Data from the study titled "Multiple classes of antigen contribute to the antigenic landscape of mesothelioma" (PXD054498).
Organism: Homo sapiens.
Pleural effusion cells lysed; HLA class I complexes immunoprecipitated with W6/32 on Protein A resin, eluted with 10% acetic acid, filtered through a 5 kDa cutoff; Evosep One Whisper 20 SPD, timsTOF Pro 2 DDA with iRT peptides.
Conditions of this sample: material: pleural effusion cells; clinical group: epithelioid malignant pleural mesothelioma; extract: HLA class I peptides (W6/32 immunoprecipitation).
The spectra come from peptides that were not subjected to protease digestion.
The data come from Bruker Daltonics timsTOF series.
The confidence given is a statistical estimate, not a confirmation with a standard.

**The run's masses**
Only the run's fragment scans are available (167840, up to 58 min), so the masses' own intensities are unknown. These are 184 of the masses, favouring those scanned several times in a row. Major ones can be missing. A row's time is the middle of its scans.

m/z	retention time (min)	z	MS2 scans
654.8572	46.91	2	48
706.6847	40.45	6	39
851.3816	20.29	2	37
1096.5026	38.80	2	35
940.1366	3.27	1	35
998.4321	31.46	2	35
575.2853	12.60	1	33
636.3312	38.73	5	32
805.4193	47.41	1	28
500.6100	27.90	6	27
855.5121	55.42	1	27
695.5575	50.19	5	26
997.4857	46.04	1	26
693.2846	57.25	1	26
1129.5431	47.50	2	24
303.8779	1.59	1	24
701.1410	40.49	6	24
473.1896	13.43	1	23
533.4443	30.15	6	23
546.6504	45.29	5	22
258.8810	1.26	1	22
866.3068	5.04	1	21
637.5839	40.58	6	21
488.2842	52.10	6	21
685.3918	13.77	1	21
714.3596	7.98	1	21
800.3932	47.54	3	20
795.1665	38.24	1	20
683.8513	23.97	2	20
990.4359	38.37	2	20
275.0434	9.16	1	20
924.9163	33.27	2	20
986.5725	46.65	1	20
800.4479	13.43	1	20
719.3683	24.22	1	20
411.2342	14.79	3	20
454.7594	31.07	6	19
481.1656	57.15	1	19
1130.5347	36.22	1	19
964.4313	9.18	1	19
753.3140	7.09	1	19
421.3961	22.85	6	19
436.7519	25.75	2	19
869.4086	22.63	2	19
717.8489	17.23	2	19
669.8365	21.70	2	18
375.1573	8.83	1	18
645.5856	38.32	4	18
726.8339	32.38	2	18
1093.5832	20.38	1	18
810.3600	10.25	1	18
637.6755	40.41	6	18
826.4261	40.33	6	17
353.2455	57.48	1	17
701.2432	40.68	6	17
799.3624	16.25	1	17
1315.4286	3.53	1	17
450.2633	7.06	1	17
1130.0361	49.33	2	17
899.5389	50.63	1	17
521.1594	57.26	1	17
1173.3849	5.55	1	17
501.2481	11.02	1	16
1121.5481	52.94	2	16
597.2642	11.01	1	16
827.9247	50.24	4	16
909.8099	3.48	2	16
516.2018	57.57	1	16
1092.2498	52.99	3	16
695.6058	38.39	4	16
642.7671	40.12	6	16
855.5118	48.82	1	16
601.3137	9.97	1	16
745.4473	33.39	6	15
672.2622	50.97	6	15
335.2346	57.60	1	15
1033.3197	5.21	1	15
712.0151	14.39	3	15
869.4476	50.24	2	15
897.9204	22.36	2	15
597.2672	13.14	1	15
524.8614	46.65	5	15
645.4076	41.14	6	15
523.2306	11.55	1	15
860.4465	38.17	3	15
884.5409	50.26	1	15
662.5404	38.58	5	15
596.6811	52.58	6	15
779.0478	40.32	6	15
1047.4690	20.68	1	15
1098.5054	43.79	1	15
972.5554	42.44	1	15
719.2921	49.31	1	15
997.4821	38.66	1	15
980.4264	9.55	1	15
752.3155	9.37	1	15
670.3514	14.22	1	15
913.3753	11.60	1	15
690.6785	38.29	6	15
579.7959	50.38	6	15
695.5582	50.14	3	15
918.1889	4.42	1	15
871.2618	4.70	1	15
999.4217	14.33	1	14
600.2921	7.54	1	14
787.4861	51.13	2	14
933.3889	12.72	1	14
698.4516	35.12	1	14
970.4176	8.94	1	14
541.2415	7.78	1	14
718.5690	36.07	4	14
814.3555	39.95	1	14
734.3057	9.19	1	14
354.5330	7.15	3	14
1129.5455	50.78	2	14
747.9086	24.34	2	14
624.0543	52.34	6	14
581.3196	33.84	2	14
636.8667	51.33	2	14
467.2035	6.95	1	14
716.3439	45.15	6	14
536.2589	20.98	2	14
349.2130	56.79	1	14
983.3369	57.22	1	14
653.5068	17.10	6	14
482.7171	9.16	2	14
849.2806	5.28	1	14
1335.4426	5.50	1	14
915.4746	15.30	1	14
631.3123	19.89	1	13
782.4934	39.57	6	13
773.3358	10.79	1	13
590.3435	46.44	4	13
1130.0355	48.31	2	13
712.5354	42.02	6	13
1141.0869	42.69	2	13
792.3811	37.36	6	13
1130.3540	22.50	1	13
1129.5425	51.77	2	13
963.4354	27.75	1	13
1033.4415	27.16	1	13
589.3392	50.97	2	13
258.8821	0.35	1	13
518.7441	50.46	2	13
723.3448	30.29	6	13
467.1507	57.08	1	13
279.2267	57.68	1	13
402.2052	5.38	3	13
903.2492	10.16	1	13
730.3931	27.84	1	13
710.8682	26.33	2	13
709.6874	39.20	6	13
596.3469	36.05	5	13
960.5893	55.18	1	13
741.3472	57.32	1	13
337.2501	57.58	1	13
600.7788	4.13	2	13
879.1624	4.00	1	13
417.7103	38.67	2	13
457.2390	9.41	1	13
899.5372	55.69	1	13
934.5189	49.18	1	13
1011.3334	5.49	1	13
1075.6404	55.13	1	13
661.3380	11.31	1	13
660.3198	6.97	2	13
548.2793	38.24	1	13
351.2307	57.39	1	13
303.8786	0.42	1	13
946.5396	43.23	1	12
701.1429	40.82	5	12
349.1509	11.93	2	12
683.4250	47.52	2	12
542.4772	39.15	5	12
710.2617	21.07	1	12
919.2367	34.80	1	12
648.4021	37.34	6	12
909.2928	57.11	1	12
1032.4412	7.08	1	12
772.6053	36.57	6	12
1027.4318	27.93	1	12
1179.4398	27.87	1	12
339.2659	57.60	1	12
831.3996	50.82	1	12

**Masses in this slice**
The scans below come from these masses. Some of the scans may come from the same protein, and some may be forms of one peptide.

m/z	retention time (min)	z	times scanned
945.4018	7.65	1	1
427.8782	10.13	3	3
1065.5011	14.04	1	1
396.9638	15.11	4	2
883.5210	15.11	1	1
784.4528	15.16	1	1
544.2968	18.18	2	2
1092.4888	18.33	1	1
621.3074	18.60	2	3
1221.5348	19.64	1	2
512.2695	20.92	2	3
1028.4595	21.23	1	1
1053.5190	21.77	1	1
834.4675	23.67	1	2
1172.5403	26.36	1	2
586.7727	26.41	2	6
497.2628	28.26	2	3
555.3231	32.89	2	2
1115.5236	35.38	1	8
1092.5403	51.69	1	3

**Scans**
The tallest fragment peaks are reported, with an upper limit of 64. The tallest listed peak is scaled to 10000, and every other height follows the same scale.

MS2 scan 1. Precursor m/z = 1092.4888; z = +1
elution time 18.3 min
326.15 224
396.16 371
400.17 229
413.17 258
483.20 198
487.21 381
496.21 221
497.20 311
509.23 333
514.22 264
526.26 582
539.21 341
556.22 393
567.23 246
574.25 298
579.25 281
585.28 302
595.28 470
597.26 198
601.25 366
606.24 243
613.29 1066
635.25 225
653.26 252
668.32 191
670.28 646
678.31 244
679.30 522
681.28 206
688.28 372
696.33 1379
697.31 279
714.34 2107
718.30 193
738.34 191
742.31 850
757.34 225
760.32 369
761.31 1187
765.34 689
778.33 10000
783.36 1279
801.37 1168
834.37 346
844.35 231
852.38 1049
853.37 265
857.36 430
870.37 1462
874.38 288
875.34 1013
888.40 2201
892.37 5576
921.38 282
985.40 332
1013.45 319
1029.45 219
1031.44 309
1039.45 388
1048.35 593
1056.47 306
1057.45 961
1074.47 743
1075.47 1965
Top candidate: TVNPNSTSSW
Probability: 0.99
Protein: Mitogen-activated protein kinase kinase kinase kinase 3 (MAP4K3, Q8IVH8)
Interpreted peaks: internal NPN 326.15, internal PNST 400.17, internal NPNS 413.17, internal PNSTS 487.21, b5-17 509.23, b5 526.26, y5 567.23, internal PNSTSS 574.25, b6-18 595.28, b6 613.29, y6 681.28, b7-18 696.33, b7-17 697.31, b7 714.34, y7-18 760.32, y7-17 761.31, y7 778.33, b8-18 783.36, b8 801.37, y8-17 875.34, b9 888.40, y8 892.37, p-18 1074.47, p-17 1075.47

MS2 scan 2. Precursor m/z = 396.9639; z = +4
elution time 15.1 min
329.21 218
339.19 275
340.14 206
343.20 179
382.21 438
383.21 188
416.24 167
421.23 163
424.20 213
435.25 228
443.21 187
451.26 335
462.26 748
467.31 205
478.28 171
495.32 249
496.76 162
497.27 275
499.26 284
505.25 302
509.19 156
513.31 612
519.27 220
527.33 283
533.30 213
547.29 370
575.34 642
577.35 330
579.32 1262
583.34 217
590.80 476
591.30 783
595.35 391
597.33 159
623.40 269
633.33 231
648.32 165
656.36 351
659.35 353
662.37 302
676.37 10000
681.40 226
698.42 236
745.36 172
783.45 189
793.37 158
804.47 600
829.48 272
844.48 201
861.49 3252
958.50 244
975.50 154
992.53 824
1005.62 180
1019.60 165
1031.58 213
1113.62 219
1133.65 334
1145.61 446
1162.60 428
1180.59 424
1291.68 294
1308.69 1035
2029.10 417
Top candidate: YIKSTMGKPQRLY
Probability: 0.99
Protein: Large ribosomal subunit protein uL1 (RPL10A, P62906)
Interpreted peaks: internal IKS 329.21, internal PQR 382.21, y3 451.26, y8(2+) 496.76, y9(2+) 547.29, y4 579.32, y10(2+) 590.80, y5-17 659.35, y5 676.37, y6 804.47, y7 861.49, y8-17 975.50, y8 992.53, y10-18 1162.60, y10 1180.59, y11-17 1291.68, y11 1308.69

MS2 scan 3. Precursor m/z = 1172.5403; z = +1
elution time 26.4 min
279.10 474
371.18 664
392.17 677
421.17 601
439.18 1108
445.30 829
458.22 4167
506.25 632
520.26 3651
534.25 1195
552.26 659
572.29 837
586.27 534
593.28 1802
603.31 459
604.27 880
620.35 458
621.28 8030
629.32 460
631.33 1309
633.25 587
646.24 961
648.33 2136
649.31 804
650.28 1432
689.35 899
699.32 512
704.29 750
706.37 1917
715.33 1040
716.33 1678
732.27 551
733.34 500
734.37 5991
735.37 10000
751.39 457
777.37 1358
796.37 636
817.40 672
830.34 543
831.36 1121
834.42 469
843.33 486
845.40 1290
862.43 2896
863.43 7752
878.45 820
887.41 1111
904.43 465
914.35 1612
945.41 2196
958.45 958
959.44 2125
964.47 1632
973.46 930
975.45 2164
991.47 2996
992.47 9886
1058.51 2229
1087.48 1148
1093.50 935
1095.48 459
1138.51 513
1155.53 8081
Top candidate: DVKDYIQEY
Probability: 0.99
Protein: E3 ubiquitin-protein ligase RNF213 (RNF213, Q63HN8)
Interpreted peaks: internal DYI 392.17, y3-18 421.17, y3 439.18, b4 458.22, internal VKDY 506.25, y4-18 534.25, y4 552.26, a5 593.28, b5 621.28, a6 706.37, y5 715.33, b6 734.37, b7-17 845.40, b7 862.43, y7 958.45, b8-18 973.46, b8 991.47, p-17 1155.53

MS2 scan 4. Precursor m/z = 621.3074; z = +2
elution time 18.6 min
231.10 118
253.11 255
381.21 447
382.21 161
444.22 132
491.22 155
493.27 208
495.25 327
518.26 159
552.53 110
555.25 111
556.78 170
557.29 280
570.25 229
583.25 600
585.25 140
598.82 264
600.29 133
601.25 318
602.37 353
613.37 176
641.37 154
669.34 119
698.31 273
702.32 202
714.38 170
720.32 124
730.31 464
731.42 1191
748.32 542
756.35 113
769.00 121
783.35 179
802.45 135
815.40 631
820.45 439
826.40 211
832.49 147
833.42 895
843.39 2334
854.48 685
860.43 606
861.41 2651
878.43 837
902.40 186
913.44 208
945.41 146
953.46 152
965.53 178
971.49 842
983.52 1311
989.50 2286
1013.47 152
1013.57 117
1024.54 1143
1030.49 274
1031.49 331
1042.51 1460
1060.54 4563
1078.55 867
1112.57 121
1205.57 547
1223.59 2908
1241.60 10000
Top candidate: EEEGRFLKAY
Probability: 0.99
Protein: E3 ubiquitin-protein ligase RNF213 (RNF213, Q63HN8)
Interpreted peaks: a2 231.10, y2 253.11, y3 381.21, b8(2+) 495.25, y9(2+) 556.78, b5-18 583.25, b5 601.25, y5 641.37, a6 720.32, b6-18 730.31, b6 748.32, a7 833.42, b7-18 843.39, y7 854.48, b7 861.41, y8-18 965.53, b8-18 971.49, y8 983.52, b8 989.50, b9-18 1042.51, b9 1060.54, y9 1112.57, p 1241.60

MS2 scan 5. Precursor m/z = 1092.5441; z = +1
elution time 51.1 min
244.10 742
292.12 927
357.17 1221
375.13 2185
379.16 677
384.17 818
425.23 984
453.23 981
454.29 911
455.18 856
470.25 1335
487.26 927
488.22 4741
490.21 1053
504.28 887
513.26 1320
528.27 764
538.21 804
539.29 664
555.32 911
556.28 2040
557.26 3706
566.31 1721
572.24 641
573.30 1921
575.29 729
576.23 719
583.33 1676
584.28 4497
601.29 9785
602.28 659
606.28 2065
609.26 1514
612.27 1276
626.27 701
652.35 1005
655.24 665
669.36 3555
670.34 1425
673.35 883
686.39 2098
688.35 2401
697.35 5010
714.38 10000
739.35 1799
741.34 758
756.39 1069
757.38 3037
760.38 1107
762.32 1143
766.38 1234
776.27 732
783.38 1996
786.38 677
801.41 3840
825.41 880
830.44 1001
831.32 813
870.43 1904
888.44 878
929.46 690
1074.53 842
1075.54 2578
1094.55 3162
Top candidate: LLMENISSW
Probability: 0.90
Protein: SH3 domain-binding protein 4 (SH3BP4, Q9P0V3)
Interpreted peaks: y2 292.12, internal ENI 357.17, internal MEN 375.13, y3 379.16, b4 487.26, internal LMEN 488.22, a5 573.30, b5-17 584.28, b5 601.29, y5 606.28, a6 686.39, b6-17 697.35, b6 714.38, b7 801.41, b8-18 870.43, b8 888.44, p-18 1074.53

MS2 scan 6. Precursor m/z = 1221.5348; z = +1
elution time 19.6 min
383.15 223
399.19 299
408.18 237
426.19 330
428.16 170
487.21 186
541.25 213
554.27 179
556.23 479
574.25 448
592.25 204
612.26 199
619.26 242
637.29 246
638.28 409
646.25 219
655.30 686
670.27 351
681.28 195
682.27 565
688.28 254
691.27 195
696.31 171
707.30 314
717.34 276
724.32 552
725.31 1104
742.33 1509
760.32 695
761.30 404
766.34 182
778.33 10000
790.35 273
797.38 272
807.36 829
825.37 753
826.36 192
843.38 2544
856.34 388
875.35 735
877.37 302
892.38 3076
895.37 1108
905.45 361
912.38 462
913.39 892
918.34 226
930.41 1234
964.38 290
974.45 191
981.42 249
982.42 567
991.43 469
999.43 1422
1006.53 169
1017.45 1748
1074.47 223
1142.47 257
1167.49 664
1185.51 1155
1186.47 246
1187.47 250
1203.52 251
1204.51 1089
Compared with scan 1, the neutral mass is about 129.05 Da heavier. Shared peaks include that scan's y6, y7 and y8. Shifted by that mass: scan 1's b5 to 655.30 (b6 here), b6 to 742.33 (b7 here), b7 to 843.38 (b8 here), b8 to 930.41 (b9 here), b9 to 1017.45 (b10 here).
Top candidate: ETVNPNSTSSW
Probability: 0.99
Protein: Mitogen-activated protein kinase kinase kinase kinase 3 (MAP4K3, Q8IVH8)
Interpreted peaks: internal PNSTS 487.21, b5 541.25, internal PNSTSS 574.25, b6-18 637.29, b6-17 638.28, b6 655.30, y6 681.28, b7-18 724.32, b7-17 725.31, b7 742.33, y7-18 760.32, y7-17 761.30, y7 778.33, b8-18 825.37, b8-17 826.36, b8 843.38, y8-17 875.35, y8 892.38, b9-18 912.38, b9-17 913.39, b9 930.41, y9 991.43, b10-18 999.43, b10 1017.45, y10-18 1074.47, p-18 1203.52, p-17 1204.51

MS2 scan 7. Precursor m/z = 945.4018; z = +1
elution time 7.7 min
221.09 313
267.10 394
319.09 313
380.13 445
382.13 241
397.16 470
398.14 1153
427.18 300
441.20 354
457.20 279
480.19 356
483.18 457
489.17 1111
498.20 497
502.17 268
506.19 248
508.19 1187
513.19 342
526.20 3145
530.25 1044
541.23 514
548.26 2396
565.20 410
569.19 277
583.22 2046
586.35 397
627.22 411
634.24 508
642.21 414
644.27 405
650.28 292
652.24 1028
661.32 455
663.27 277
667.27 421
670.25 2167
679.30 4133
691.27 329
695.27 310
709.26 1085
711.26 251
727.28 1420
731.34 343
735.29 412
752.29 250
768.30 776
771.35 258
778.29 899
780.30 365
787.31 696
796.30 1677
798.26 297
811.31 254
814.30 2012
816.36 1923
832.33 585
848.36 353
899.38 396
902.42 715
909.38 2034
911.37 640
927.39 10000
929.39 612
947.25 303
Top candidate: EHMQGSGSL
Probability: 0.99
Protein: E3 ubiquitin-protein ligase RNF213 (RNF213, Q63HN8)
Interpreted peaks: b2 267.10, internal HMQ 397.16, b3 398.14, a4 498.20, b4-18 508.19, b4 526.20, y6-18 530.25, y6 548.26, b5-18 565.20, b5 583.22, b6-18 652.24, b6 670.25, y7 679.30, b7-18 709.26, b7 727.28, b8-18 796.30, b8 814.30, y8 816.36, p-18 927.39

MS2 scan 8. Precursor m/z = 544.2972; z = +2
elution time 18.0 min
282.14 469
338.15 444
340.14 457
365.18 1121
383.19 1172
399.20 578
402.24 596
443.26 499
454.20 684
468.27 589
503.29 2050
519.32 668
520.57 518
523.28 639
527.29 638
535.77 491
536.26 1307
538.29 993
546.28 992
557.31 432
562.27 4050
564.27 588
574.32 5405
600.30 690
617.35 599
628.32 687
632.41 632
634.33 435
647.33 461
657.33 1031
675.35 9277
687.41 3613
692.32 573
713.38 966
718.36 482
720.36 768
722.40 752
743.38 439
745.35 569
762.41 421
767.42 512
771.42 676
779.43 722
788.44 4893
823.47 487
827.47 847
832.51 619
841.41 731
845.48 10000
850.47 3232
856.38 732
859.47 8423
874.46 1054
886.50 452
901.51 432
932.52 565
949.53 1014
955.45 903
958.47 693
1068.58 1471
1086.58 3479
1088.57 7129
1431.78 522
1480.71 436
Top candidate: EVAILYRSH
Probability: 0.99
Protein: E3 ubiquitin-protein ligase RNF213 (RNF213, Q63HN8)
Interpreted peaks: b3-18 282.14, y3 399.20, y4 562.27, y5-18 657.33, y5 675.35, y6-17 771.42, y6 788.44, b7-18 827.47, b7 845.48, y7 859.47, b8 932.52

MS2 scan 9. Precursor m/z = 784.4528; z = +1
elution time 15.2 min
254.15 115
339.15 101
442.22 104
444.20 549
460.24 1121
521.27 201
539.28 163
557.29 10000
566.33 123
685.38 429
Top candidate: VKPPGSSL
Probability: 0.98
Protein: Ubiquitin carboxyl-terminal hydrolase BAP1 (BAP1, Q92560) (or a close relative)
Interpreted peaks: y5-18 442.22, y5 460.24, y6-18 539.28, y6 557.29, b6 566.33, y7 685.38

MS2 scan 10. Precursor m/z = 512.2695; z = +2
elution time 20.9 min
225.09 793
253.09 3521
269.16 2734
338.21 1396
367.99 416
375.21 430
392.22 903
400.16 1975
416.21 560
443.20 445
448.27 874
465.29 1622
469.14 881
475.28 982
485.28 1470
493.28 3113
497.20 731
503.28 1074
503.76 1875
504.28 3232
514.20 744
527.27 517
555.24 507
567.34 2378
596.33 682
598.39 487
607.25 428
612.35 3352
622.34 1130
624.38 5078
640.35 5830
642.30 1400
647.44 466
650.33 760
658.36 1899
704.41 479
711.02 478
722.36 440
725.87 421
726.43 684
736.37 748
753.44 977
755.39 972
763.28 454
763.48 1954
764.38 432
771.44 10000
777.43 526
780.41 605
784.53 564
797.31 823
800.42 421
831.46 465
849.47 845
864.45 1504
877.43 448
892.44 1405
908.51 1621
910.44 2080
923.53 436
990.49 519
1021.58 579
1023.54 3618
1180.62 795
Top candidate: DHFGGKLHL
Probability: 0.99
Protein: Putative RNA-binding protein Luc7-like 1 (LUC7L, Q9NQ29) (or a close relative)
Interpreted peaks: a2 225.09, b2 253.09, y2 269.16, b3 400.16, p-18(2+) 503.28, p-17(2+) 503.76, b5 514.20, y5 567.34, y6 624.38, b6 642.30, b7 755.39, y7 771.44, a8 864.45, b8 892.44, y8 908.51, p 1023.54

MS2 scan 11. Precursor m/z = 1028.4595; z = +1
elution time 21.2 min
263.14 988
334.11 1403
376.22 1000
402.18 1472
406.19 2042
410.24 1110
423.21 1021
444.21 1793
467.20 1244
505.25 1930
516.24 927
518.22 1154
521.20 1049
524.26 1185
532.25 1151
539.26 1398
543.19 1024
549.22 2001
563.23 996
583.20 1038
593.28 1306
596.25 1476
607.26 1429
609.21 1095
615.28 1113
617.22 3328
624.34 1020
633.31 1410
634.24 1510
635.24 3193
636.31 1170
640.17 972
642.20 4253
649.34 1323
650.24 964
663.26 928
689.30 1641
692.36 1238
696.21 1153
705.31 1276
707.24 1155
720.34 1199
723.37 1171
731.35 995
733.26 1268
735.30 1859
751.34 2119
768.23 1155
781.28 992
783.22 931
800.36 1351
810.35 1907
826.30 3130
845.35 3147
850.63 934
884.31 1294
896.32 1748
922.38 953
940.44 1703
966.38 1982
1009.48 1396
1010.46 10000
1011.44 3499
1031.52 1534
Top candidate: NEAFGDTKF
Probability: 0.85
Other contenders: other [0.15]
Protein: Transcription intermediary factor 1-beta (TRIM28, Q13263)
Interpreted peaks: b6-17 617.22, b6 634.24, b7 735.30, b8-18 845.35, p-18 1010.46, p-17 1011.44

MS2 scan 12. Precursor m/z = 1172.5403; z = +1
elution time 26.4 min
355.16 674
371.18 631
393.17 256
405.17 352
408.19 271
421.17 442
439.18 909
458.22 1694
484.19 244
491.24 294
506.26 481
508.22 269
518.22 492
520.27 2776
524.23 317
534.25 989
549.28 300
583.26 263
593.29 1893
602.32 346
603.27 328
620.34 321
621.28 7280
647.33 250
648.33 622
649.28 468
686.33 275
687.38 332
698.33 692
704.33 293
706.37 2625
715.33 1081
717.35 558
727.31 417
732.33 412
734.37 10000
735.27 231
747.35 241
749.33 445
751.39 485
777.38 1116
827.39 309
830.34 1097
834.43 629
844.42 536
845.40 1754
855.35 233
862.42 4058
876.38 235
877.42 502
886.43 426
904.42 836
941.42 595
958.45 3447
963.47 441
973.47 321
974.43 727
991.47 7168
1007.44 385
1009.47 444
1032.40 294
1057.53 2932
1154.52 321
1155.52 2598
The same precursor as scan 3 and at about the same time. Shared peaks include that scan's b4, b5, b6, b7, b8, y3, y5 and y7.
Top candidate: DVKDYIQEY
Probability: 0.99
Protein: E3 ubiquitin-protein ligase RNF213 (RNF213, Q63HN8)
Interpreted peaks: y3-18 421.17, y3 439.18, b4 458.22, internal VKDY 506.26, internal KDYI 520.27, y4-18 534.25, a5 593.29, b5-18 603.27, b5 621.28, a6 706.37, y5 715.33, b6-17 717.35, b6 734.37, y6 830.34, a7 834.43, b7-18 844.42, b7-17 845.40, b7 862.42, y7-17 941.42, y7 958.45, a8 963.47, b8-18 973.47, b8-17 974.43, b8 991.47, y8 1057.53, p-18 1154.52, p-17 1155.52

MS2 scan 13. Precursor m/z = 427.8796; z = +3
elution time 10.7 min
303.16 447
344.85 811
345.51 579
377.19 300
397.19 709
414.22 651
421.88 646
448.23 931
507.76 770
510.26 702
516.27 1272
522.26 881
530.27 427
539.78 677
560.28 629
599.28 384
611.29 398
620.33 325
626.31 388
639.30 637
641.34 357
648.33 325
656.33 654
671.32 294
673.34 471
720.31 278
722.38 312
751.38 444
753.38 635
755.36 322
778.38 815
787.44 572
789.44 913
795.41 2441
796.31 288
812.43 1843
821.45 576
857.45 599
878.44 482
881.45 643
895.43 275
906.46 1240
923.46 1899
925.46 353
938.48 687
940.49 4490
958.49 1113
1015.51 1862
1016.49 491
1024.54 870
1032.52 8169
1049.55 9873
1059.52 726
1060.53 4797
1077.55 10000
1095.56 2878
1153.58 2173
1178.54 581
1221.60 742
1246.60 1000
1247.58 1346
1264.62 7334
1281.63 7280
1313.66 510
Top candidate: QERLERQHW
Probability: 0.99
Protein: Transcription intermediary factor 1-beta (TRIM28, Q13263)
Interpreted peaks: b3-17 397.19, p-18(3+) 421.88, b4-17 510.26, b8-18(2+) 530.27, y4 626.31, b5-17 639.30, b5 656.33, y5 755.36, b6-17 795.41, b6 812.43, b7-17 923.46, b7 940.49, y7 1024.54, a8 1049.55, b8-18 1059.52, b8-17 1060.53, b8 1077.55, y8 1153.58, p 1281.63

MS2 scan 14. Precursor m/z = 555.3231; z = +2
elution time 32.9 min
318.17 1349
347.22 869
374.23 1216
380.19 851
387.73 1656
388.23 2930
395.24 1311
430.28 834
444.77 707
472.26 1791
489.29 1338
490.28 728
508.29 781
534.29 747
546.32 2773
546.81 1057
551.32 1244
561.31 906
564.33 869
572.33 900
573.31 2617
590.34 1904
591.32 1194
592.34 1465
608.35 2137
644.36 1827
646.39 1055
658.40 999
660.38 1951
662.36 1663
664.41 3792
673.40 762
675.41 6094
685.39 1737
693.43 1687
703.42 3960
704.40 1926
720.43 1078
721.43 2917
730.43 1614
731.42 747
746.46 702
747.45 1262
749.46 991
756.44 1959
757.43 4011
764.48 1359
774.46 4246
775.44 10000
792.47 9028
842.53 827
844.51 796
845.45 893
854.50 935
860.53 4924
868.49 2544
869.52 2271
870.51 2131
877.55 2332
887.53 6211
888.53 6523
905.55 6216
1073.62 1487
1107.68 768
Top candidate: QLKHTIALW
Probability: 0.99
Protein: E3 ubiquitin-protein ligase RNF213 (RNF213, Q63HN8)
Interpreted peaks: y2 318.17, b7-18(2+) 387.73, b7-17(2+) 388.23, b8-17(2+) 444.77, b4-18 489.29, b4-17 490.28, p-18(2+) 546.32, p-17(2+) 546.81, b5-18 590.34, b5-17 591.32, b5 608.35, a6 693.43, b6-18 703.42, b6-17 704.40, b6 721.43, b7-18 774.46, b7-17 775.44, b7 792.47, y7 868.49, a8 877.55, b8-18 887.53, b8-17 888.53, b8 905.55

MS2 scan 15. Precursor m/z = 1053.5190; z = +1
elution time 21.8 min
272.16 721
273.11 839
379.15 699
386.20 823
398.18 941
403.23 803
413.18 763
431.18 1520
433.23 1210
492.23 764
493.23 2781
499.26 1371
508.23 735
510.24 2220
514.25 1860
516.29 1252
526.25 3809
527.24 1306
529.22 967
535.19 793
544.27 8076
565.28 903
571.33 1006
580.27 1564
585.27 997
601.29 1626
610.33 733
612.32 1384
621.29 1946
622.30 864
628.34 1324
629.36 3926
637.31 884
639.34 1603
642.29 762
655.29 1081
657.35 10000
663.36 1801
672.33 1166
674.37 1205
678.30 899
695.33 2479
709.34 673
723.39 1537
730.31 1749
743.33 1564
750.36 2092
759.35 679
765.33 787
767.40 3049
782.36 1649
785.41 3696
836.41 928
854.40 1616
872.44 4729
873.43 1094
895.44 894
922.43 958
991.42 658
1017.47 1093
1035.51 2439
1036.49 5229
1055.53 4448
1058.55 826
Top candidate: SAISGQLQSY
Probability: 0.99
Protein: E3 ubiquitin-protein ligase RNF213 (RNF213, Q63HN8)
Interpreted peaks: b3 272.16, y3-18 379.15, internal ISGQ 386.20, y4 510.24, b6-18 526.25, b6-17 527.24, b6 544.27, y5-17 621.29, y5-17 isotope 622.30, a7 629.36, b7-18 639.34, b7 657.35, y6-17 678.30, y6 695.33, y7-17 765.33, b8-18 767.40, y7 782.36, b8 785.41, b9 872.44, y8 895.44, p-18 1035.51, p-17 1036.49

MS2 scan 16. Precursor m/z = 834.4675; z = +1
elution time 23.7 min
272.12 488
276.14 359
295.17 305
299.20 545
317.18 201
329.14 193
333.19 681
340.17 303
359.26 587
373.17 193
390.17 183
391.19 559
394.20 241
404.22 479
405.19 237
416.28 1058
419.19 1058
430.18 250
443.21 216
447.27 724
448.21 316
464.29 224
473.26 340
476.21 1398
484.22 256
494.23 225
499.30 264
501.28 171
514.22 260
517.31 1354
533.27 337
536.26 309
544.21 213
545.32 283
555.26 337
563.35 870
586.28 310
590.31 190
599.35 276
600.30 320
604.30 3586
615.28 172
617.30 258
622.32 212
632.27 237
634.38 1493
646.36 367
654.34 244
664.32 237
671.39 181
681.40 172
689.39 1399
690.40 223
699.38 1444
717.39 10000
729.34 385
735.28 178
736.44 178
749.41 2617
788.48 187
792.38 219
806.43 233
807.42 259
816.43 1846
Top candidate: AEAFGKIV
Probability: 0.99
Protein: Transcription intermediary factor 1-beta (TRIM28, Q13263)
Interpreted peaks: b3 272.12, internal GKI 299.20, internal FGK 333.19, y3 359.26, a4 391.19, internal AFGK 404.22, y4 416.28, b4 419.19, a5 448.21, b5 476.21, y5 563.35, b6-18 586.28, b6 604.30, y6 634.38, a7 689.39, a7 isotope 690.40, b7-18 699.38, b7 717.39

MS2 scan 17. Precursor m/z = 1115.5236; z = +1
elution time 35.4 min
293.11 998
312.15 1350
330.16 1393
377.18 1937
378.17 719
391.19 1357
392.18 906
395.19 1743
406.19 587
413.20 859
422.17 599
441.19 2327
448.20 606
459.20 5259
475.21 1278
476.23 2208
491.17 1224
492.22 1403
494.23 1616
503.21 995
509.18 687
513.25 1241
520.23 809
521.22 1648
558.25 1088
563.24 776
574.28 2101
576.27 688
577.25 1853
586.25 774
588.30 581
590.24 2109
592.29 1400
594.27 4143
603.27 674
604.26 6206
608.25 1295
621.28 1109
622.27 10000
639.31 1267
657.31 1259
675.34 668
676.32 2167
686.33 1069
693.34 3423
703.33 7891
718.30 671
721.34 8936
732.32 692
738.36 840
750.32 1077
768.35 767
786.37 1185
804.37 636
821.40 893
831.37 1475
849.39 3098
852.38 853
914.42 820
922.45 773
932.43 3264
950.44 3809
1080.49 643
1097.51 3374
Top candidate: ESIEYVQTF
Probability: 0.99
Protein: Serine/threonine-protein phosphatase 4 regulatory subunit 3B (PPP4R3B, Q5MIZ7) (or a close relative)
Interpreted peaks: internal EY 293.11, b3 330.16, y3-18 377.18, internal YVQ 391.19, internal EYV 392.18, y3 395.19, b4-18 441.19, b4 459.20, internal EYVQ 520.23, a5 594.27, b5-18 604.26, b5 622.27, y5-18 639.31, y5 657.31, a6 693.34, b6-18 703.33, b6 721.34, y6-18 768.35, a7 821.40, b7-18 831.37, b7 849.39, a8 922.45, b8-18 932.43, b8 950.44, p-18 1097.51

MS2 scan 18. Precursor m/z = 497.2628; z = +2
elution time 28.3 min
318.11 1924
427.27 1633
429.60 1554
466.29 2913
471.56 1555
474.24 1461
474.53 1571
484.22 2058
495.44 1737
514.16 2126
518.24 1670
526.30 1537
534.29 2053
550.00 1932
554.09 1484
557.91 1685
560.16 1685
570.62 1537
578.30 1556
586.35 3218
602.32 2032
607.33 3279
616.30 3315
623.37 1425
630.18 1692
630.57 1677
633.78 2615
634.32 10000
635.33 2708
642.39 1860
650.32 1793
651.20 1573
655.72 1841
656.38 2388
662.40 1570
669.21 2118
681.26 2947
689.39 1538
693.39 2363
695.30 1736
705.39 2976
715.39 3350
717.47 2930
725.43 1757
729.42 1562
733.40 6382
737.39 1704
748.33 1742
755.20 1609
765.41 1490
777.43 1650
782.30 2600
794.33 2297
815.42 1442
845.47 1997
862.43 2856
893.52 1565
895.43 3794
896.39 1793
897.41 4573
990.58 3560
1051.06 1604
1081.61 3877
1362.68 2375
Top candidate: unknown

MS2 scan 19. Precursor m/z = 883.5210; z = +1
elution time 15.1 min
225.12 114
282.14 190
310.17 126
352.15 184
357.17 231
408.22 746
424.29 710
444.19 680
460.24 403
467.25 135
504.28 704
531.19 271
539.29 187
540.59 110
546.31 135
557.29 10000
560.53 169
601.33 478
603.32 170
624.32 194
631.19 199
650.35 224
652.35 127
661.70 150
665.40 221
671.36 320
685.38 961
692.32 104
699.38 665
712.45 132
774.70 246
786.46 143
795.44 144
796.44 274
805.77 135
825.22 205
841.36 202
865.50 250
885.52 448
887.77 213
Compared with scan 9, this peptide measures about 99.07 Da heavier. The peaks in common include scan 9's y5, y6 and y7. Shifted by that mass: scan 9's b6 to 665.40 (b7 here).
Top candidate: VVKPPGSSL
Probability: 0.98
Protein: Ubiquitin carboxyl-terminal hydrolase BAP1 (BAP1, Q92560)
Interpreted peaks: b4 424.29, y5 460.24, y6 557.29, b7 665.40, y7 685.38

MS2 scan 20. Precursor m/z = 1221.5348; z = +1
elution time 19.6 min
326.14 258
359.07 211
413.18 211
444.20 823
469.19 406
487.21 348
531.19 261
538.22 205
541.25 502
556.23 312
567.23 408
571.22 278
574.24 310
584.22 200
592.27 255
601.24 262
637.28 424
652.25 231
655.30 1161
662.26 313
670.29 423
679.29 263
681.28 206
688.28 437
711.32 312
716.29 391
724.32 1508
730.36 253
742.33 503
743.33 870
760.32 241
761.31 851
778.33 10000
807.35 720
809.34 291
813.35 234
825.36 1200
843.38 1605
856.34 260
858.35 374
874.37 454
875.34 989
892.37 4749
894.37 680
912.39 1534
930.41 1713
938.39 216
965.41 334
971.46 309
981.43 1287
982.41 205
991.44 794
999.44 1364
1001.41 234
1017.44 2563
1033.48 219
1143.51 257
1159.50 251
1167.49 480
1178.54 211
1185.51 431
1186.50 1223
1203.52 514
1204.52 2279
The same precursor as scan 6 and at about the same time. Recurring here: scan 6's b7, b8, b9, b10, y6, y7, y8 and y9.
Top candidate: ETVNPNSTSSW
Probability: 0.99
Protein: Mitogen-activated protein kinase kinase kinase kinase 3 (MAP4K3, Q8IVH8)
Interpreted peaks: internal NPNS 413.18, b4 444.20, internal PNSTS 487.21, b5 541.25, y5 567.23, internal PNSTSS 574.24, b6-18 637.28, b6 655.30, y6 681.28, b7-18 724.32, b7 742.33, y7-18 760.32, y7-17 761.31, y7 778.33, b8-18 825.36, b8 843.38, y8-18 874.37, y8-17 875.34, y8 892.37, b9-18 912.39, b9 930.41, y9 991.44, b10-18 999.44, b10 1017.44, p-18 1203.52

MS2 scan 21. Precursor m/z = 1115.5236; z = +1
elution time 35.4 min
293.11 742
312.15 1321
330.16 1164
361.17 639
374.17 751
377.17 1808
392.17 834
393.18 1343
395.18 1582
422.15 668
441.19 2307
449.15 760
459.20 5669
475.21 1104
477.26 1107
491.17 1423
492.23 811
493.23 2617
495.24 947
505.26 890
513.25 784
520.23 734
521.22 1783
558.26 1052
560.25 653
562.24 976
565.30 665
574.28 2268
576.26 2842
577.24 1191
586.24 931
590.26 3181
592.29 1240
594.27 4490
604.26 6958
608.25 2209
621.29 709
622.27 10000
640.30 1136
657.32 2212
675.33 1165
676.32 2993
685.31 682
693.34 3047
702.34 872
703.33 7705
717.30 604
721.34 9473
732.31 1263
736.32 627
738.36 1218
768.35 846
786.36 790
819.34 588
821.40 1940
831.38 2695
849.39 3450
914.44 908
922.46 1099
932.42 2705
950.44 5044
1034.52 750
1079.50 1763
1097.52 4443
The same precursor as scan 17 and at about the same time. The peaks in common include that scan's b3, b4, b5, b6, b7, b8, y3 and y5.
Top candidate: ESIEYVQTF
Probability: 0.99
Protein: Serine/threonine-protein phosphatase 4 regulatory subunit 3B (PPP4R3B, Q5MIZ7) (or a close relative)
Interpreted peaks: internal EY 293.11, b3 330.16, internal EYV-18 374.17, y3-18 377.17, internal EYV 392.17, y3 395.18, b4-18 441.19, b4 459.20, internal SIEY 493.23, internal IEYV 505.26, internal EYVQ 520.23, a5 594.27, b5-18 604.26, b5 622.27, y5-17 640.30, y5 657.32, a6 693.34, b6-18 703.33, b6 721.34, y6-18 768.35, y6 786.36, a7 821.40, b7-18 831.38, b7 849.39, a8 922.46, b8-18 932.42, b8 950.44, p-18 1097.52

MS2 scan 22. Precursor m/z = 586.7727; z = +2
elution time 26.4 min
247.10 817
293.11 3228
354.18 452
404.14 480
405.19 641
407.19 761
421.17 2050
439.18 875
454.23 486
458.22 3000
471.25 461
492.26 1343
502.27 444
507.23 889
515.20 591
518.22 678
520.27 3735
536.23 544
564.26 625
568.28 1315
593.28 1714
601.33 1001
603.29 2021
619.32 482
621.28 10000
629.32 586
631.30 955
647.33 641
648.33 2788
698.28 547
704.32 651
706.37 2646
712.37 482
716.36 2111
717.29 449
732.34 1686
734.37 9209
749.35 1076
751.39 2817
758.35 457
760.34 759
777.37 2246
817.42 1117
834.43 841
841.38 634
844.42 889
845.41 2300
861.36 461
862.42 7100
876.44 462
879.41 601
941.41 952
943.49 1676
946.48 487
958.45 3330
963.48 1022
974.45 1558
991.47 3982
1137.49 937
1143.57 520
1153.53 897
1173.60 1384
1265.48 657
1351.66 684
The same neutral mass as scan 3, at another charge and at about the same time. Recurring here: scan 3's b4, b5, b6, b7, b8, y3 and y7.
Top candidate: DVKDYIQEY
Probability: 0.99
Protein: E3 ubiquitin-protein ligase RNF213 (RNF213, Q63HN8)
Interpreted peaks: y2-18 293.11, internal KDY 407.19, y3-18 421.17, y3 439.18, b4 458.22, internal KDYI 520.27, a5 593.28, b5 621.28, a6 706.37, b6-18 716.36, b6 734.37, a7 834.43, b7-18 844.42, b7 862.42, y7-17 941.41, y7 958.45, a8 963.48, b8-17 974.45, b8 991.47

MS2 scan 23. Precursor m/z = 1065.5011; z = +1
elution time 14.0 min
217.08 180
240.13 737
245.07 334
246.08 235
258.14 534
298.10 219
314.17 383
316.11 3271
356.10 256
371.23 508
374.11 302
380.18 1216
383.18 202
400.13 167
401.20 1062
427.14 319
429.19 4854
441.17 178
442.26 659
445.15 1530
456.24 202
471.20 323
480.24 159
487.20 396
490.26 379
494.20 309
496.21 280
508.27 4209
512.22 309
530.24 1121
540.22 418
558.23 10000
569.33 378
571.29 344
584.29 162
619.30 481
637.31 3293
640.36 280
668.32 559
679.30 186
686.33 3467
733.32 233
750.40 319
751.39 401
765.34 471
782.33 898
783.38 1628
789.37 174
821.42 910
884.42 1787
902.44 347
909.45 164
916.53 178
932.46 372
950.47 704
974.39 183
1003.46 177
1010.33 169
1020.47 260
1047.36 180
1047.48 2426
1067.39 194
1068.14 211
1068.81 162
Top candidate: DEAIEKPTY
Probability: 0.99
Protein: Actin-related protein 3 (ACTR3, P61158)
Interpreted peaks: a2 217.08, internal EK-18 240.13, b2 245.07, internal EK 258.14, internal EAI 314.17, b3 316.11, internal IEK 371.23, y3 380.18, a4 401.20, b4 429.19, internal AIEK 442.26, internal EKPT 456.24, y4-18 490.26, y4 508.27, a5 530.24, b5-18 540.22, b5 558.23, y5-18 619.30, y5 637.31, b6-18 668.32, b6 686.33, y6 750.40, b7 783.38, y7 821.42, b8 884.42, y8-18 932.46, y8 950.47, p-18 1047.48

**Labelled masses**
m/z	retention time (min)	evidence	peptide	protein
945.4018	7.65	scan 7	EHMQGSGSL	RNF213
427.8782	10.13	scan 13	QERLERQHW	TRIM28
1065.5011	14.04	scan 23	DEAIEKPTY	ACTR3
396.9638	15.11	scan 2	YIKSTMGKPQRLY	RPL10A
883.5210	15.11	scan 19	VVKPPGSSL	BAP1
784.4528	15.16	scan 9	VKPPGSSL	BAP1 (or a close relative)
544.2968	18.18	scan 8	EVAILYRSH	RNF213
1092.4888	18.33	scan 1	TVNPNSTSSW	MAP4K3
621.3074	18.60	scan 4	EEEGRFLKAY	RNF213
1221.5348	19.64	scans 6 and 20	ETVNPNSTSSW	MAP4K3
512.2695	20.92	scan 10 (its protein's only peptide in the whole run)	DHFGGKLHL	LUC7L (or a close relative) (rests on one peptide)
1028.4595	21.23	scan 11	NEAFGDTKF	TRIM28
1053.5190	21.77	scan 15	SAISGQLQSY	RNF213
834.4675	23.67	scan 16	AEAFGKIV	TRIM28
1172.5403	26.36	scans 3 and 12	DVKDYIQEY	RNF213
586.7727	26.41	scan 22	DVKDYIQEY	RNF213
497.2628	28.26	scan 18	unknown	-
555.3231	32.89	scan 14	QLKHTIALW	RNF213
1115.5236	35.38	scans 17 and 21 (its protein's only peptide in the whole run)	ESIEYVQTF	PPP4R3B (or a close relative) (rests on one peptide)
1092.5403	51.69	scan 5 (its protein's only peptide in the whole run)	LLMENISSW	SH3BP4 (rests on one peptide)

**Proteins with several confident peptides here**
- Scans 1, 6 and 20: 2 peptides of Mitogen-activated protein kinase kinase kinase kinase 3 (MAP4K3, Q8IVH8). These scans cover residues 755-765 of its 894 residues.
- Scans 3, 4, 7, 8, 12, 14, 15 and 22: 6 peptides of E3 ubiquitin-protein ligase RNF213 (RNF213, Q63HN8). These scans cover residues 3900-3908, 4145-4153, 4199-4208, 4378-4386, 5009-5018 and 5071-5079 of its 5207 residues.
- Scans 9 and 19: 2 peptides of Ubiquitin carboxyl-terminal hydrolase BAP1 (BAP1, Q92560). These scans cover residues 335-343 of its 729 residues. 1 of the peptides could also come from a close relative.
- Scans 11, 13 and 16: 3 peptides of Transcription intermediary factor 1-beta (TRIM28, Q13263). These scans cover residues 325-333, 402-409 and 797-805 of its 835 residues.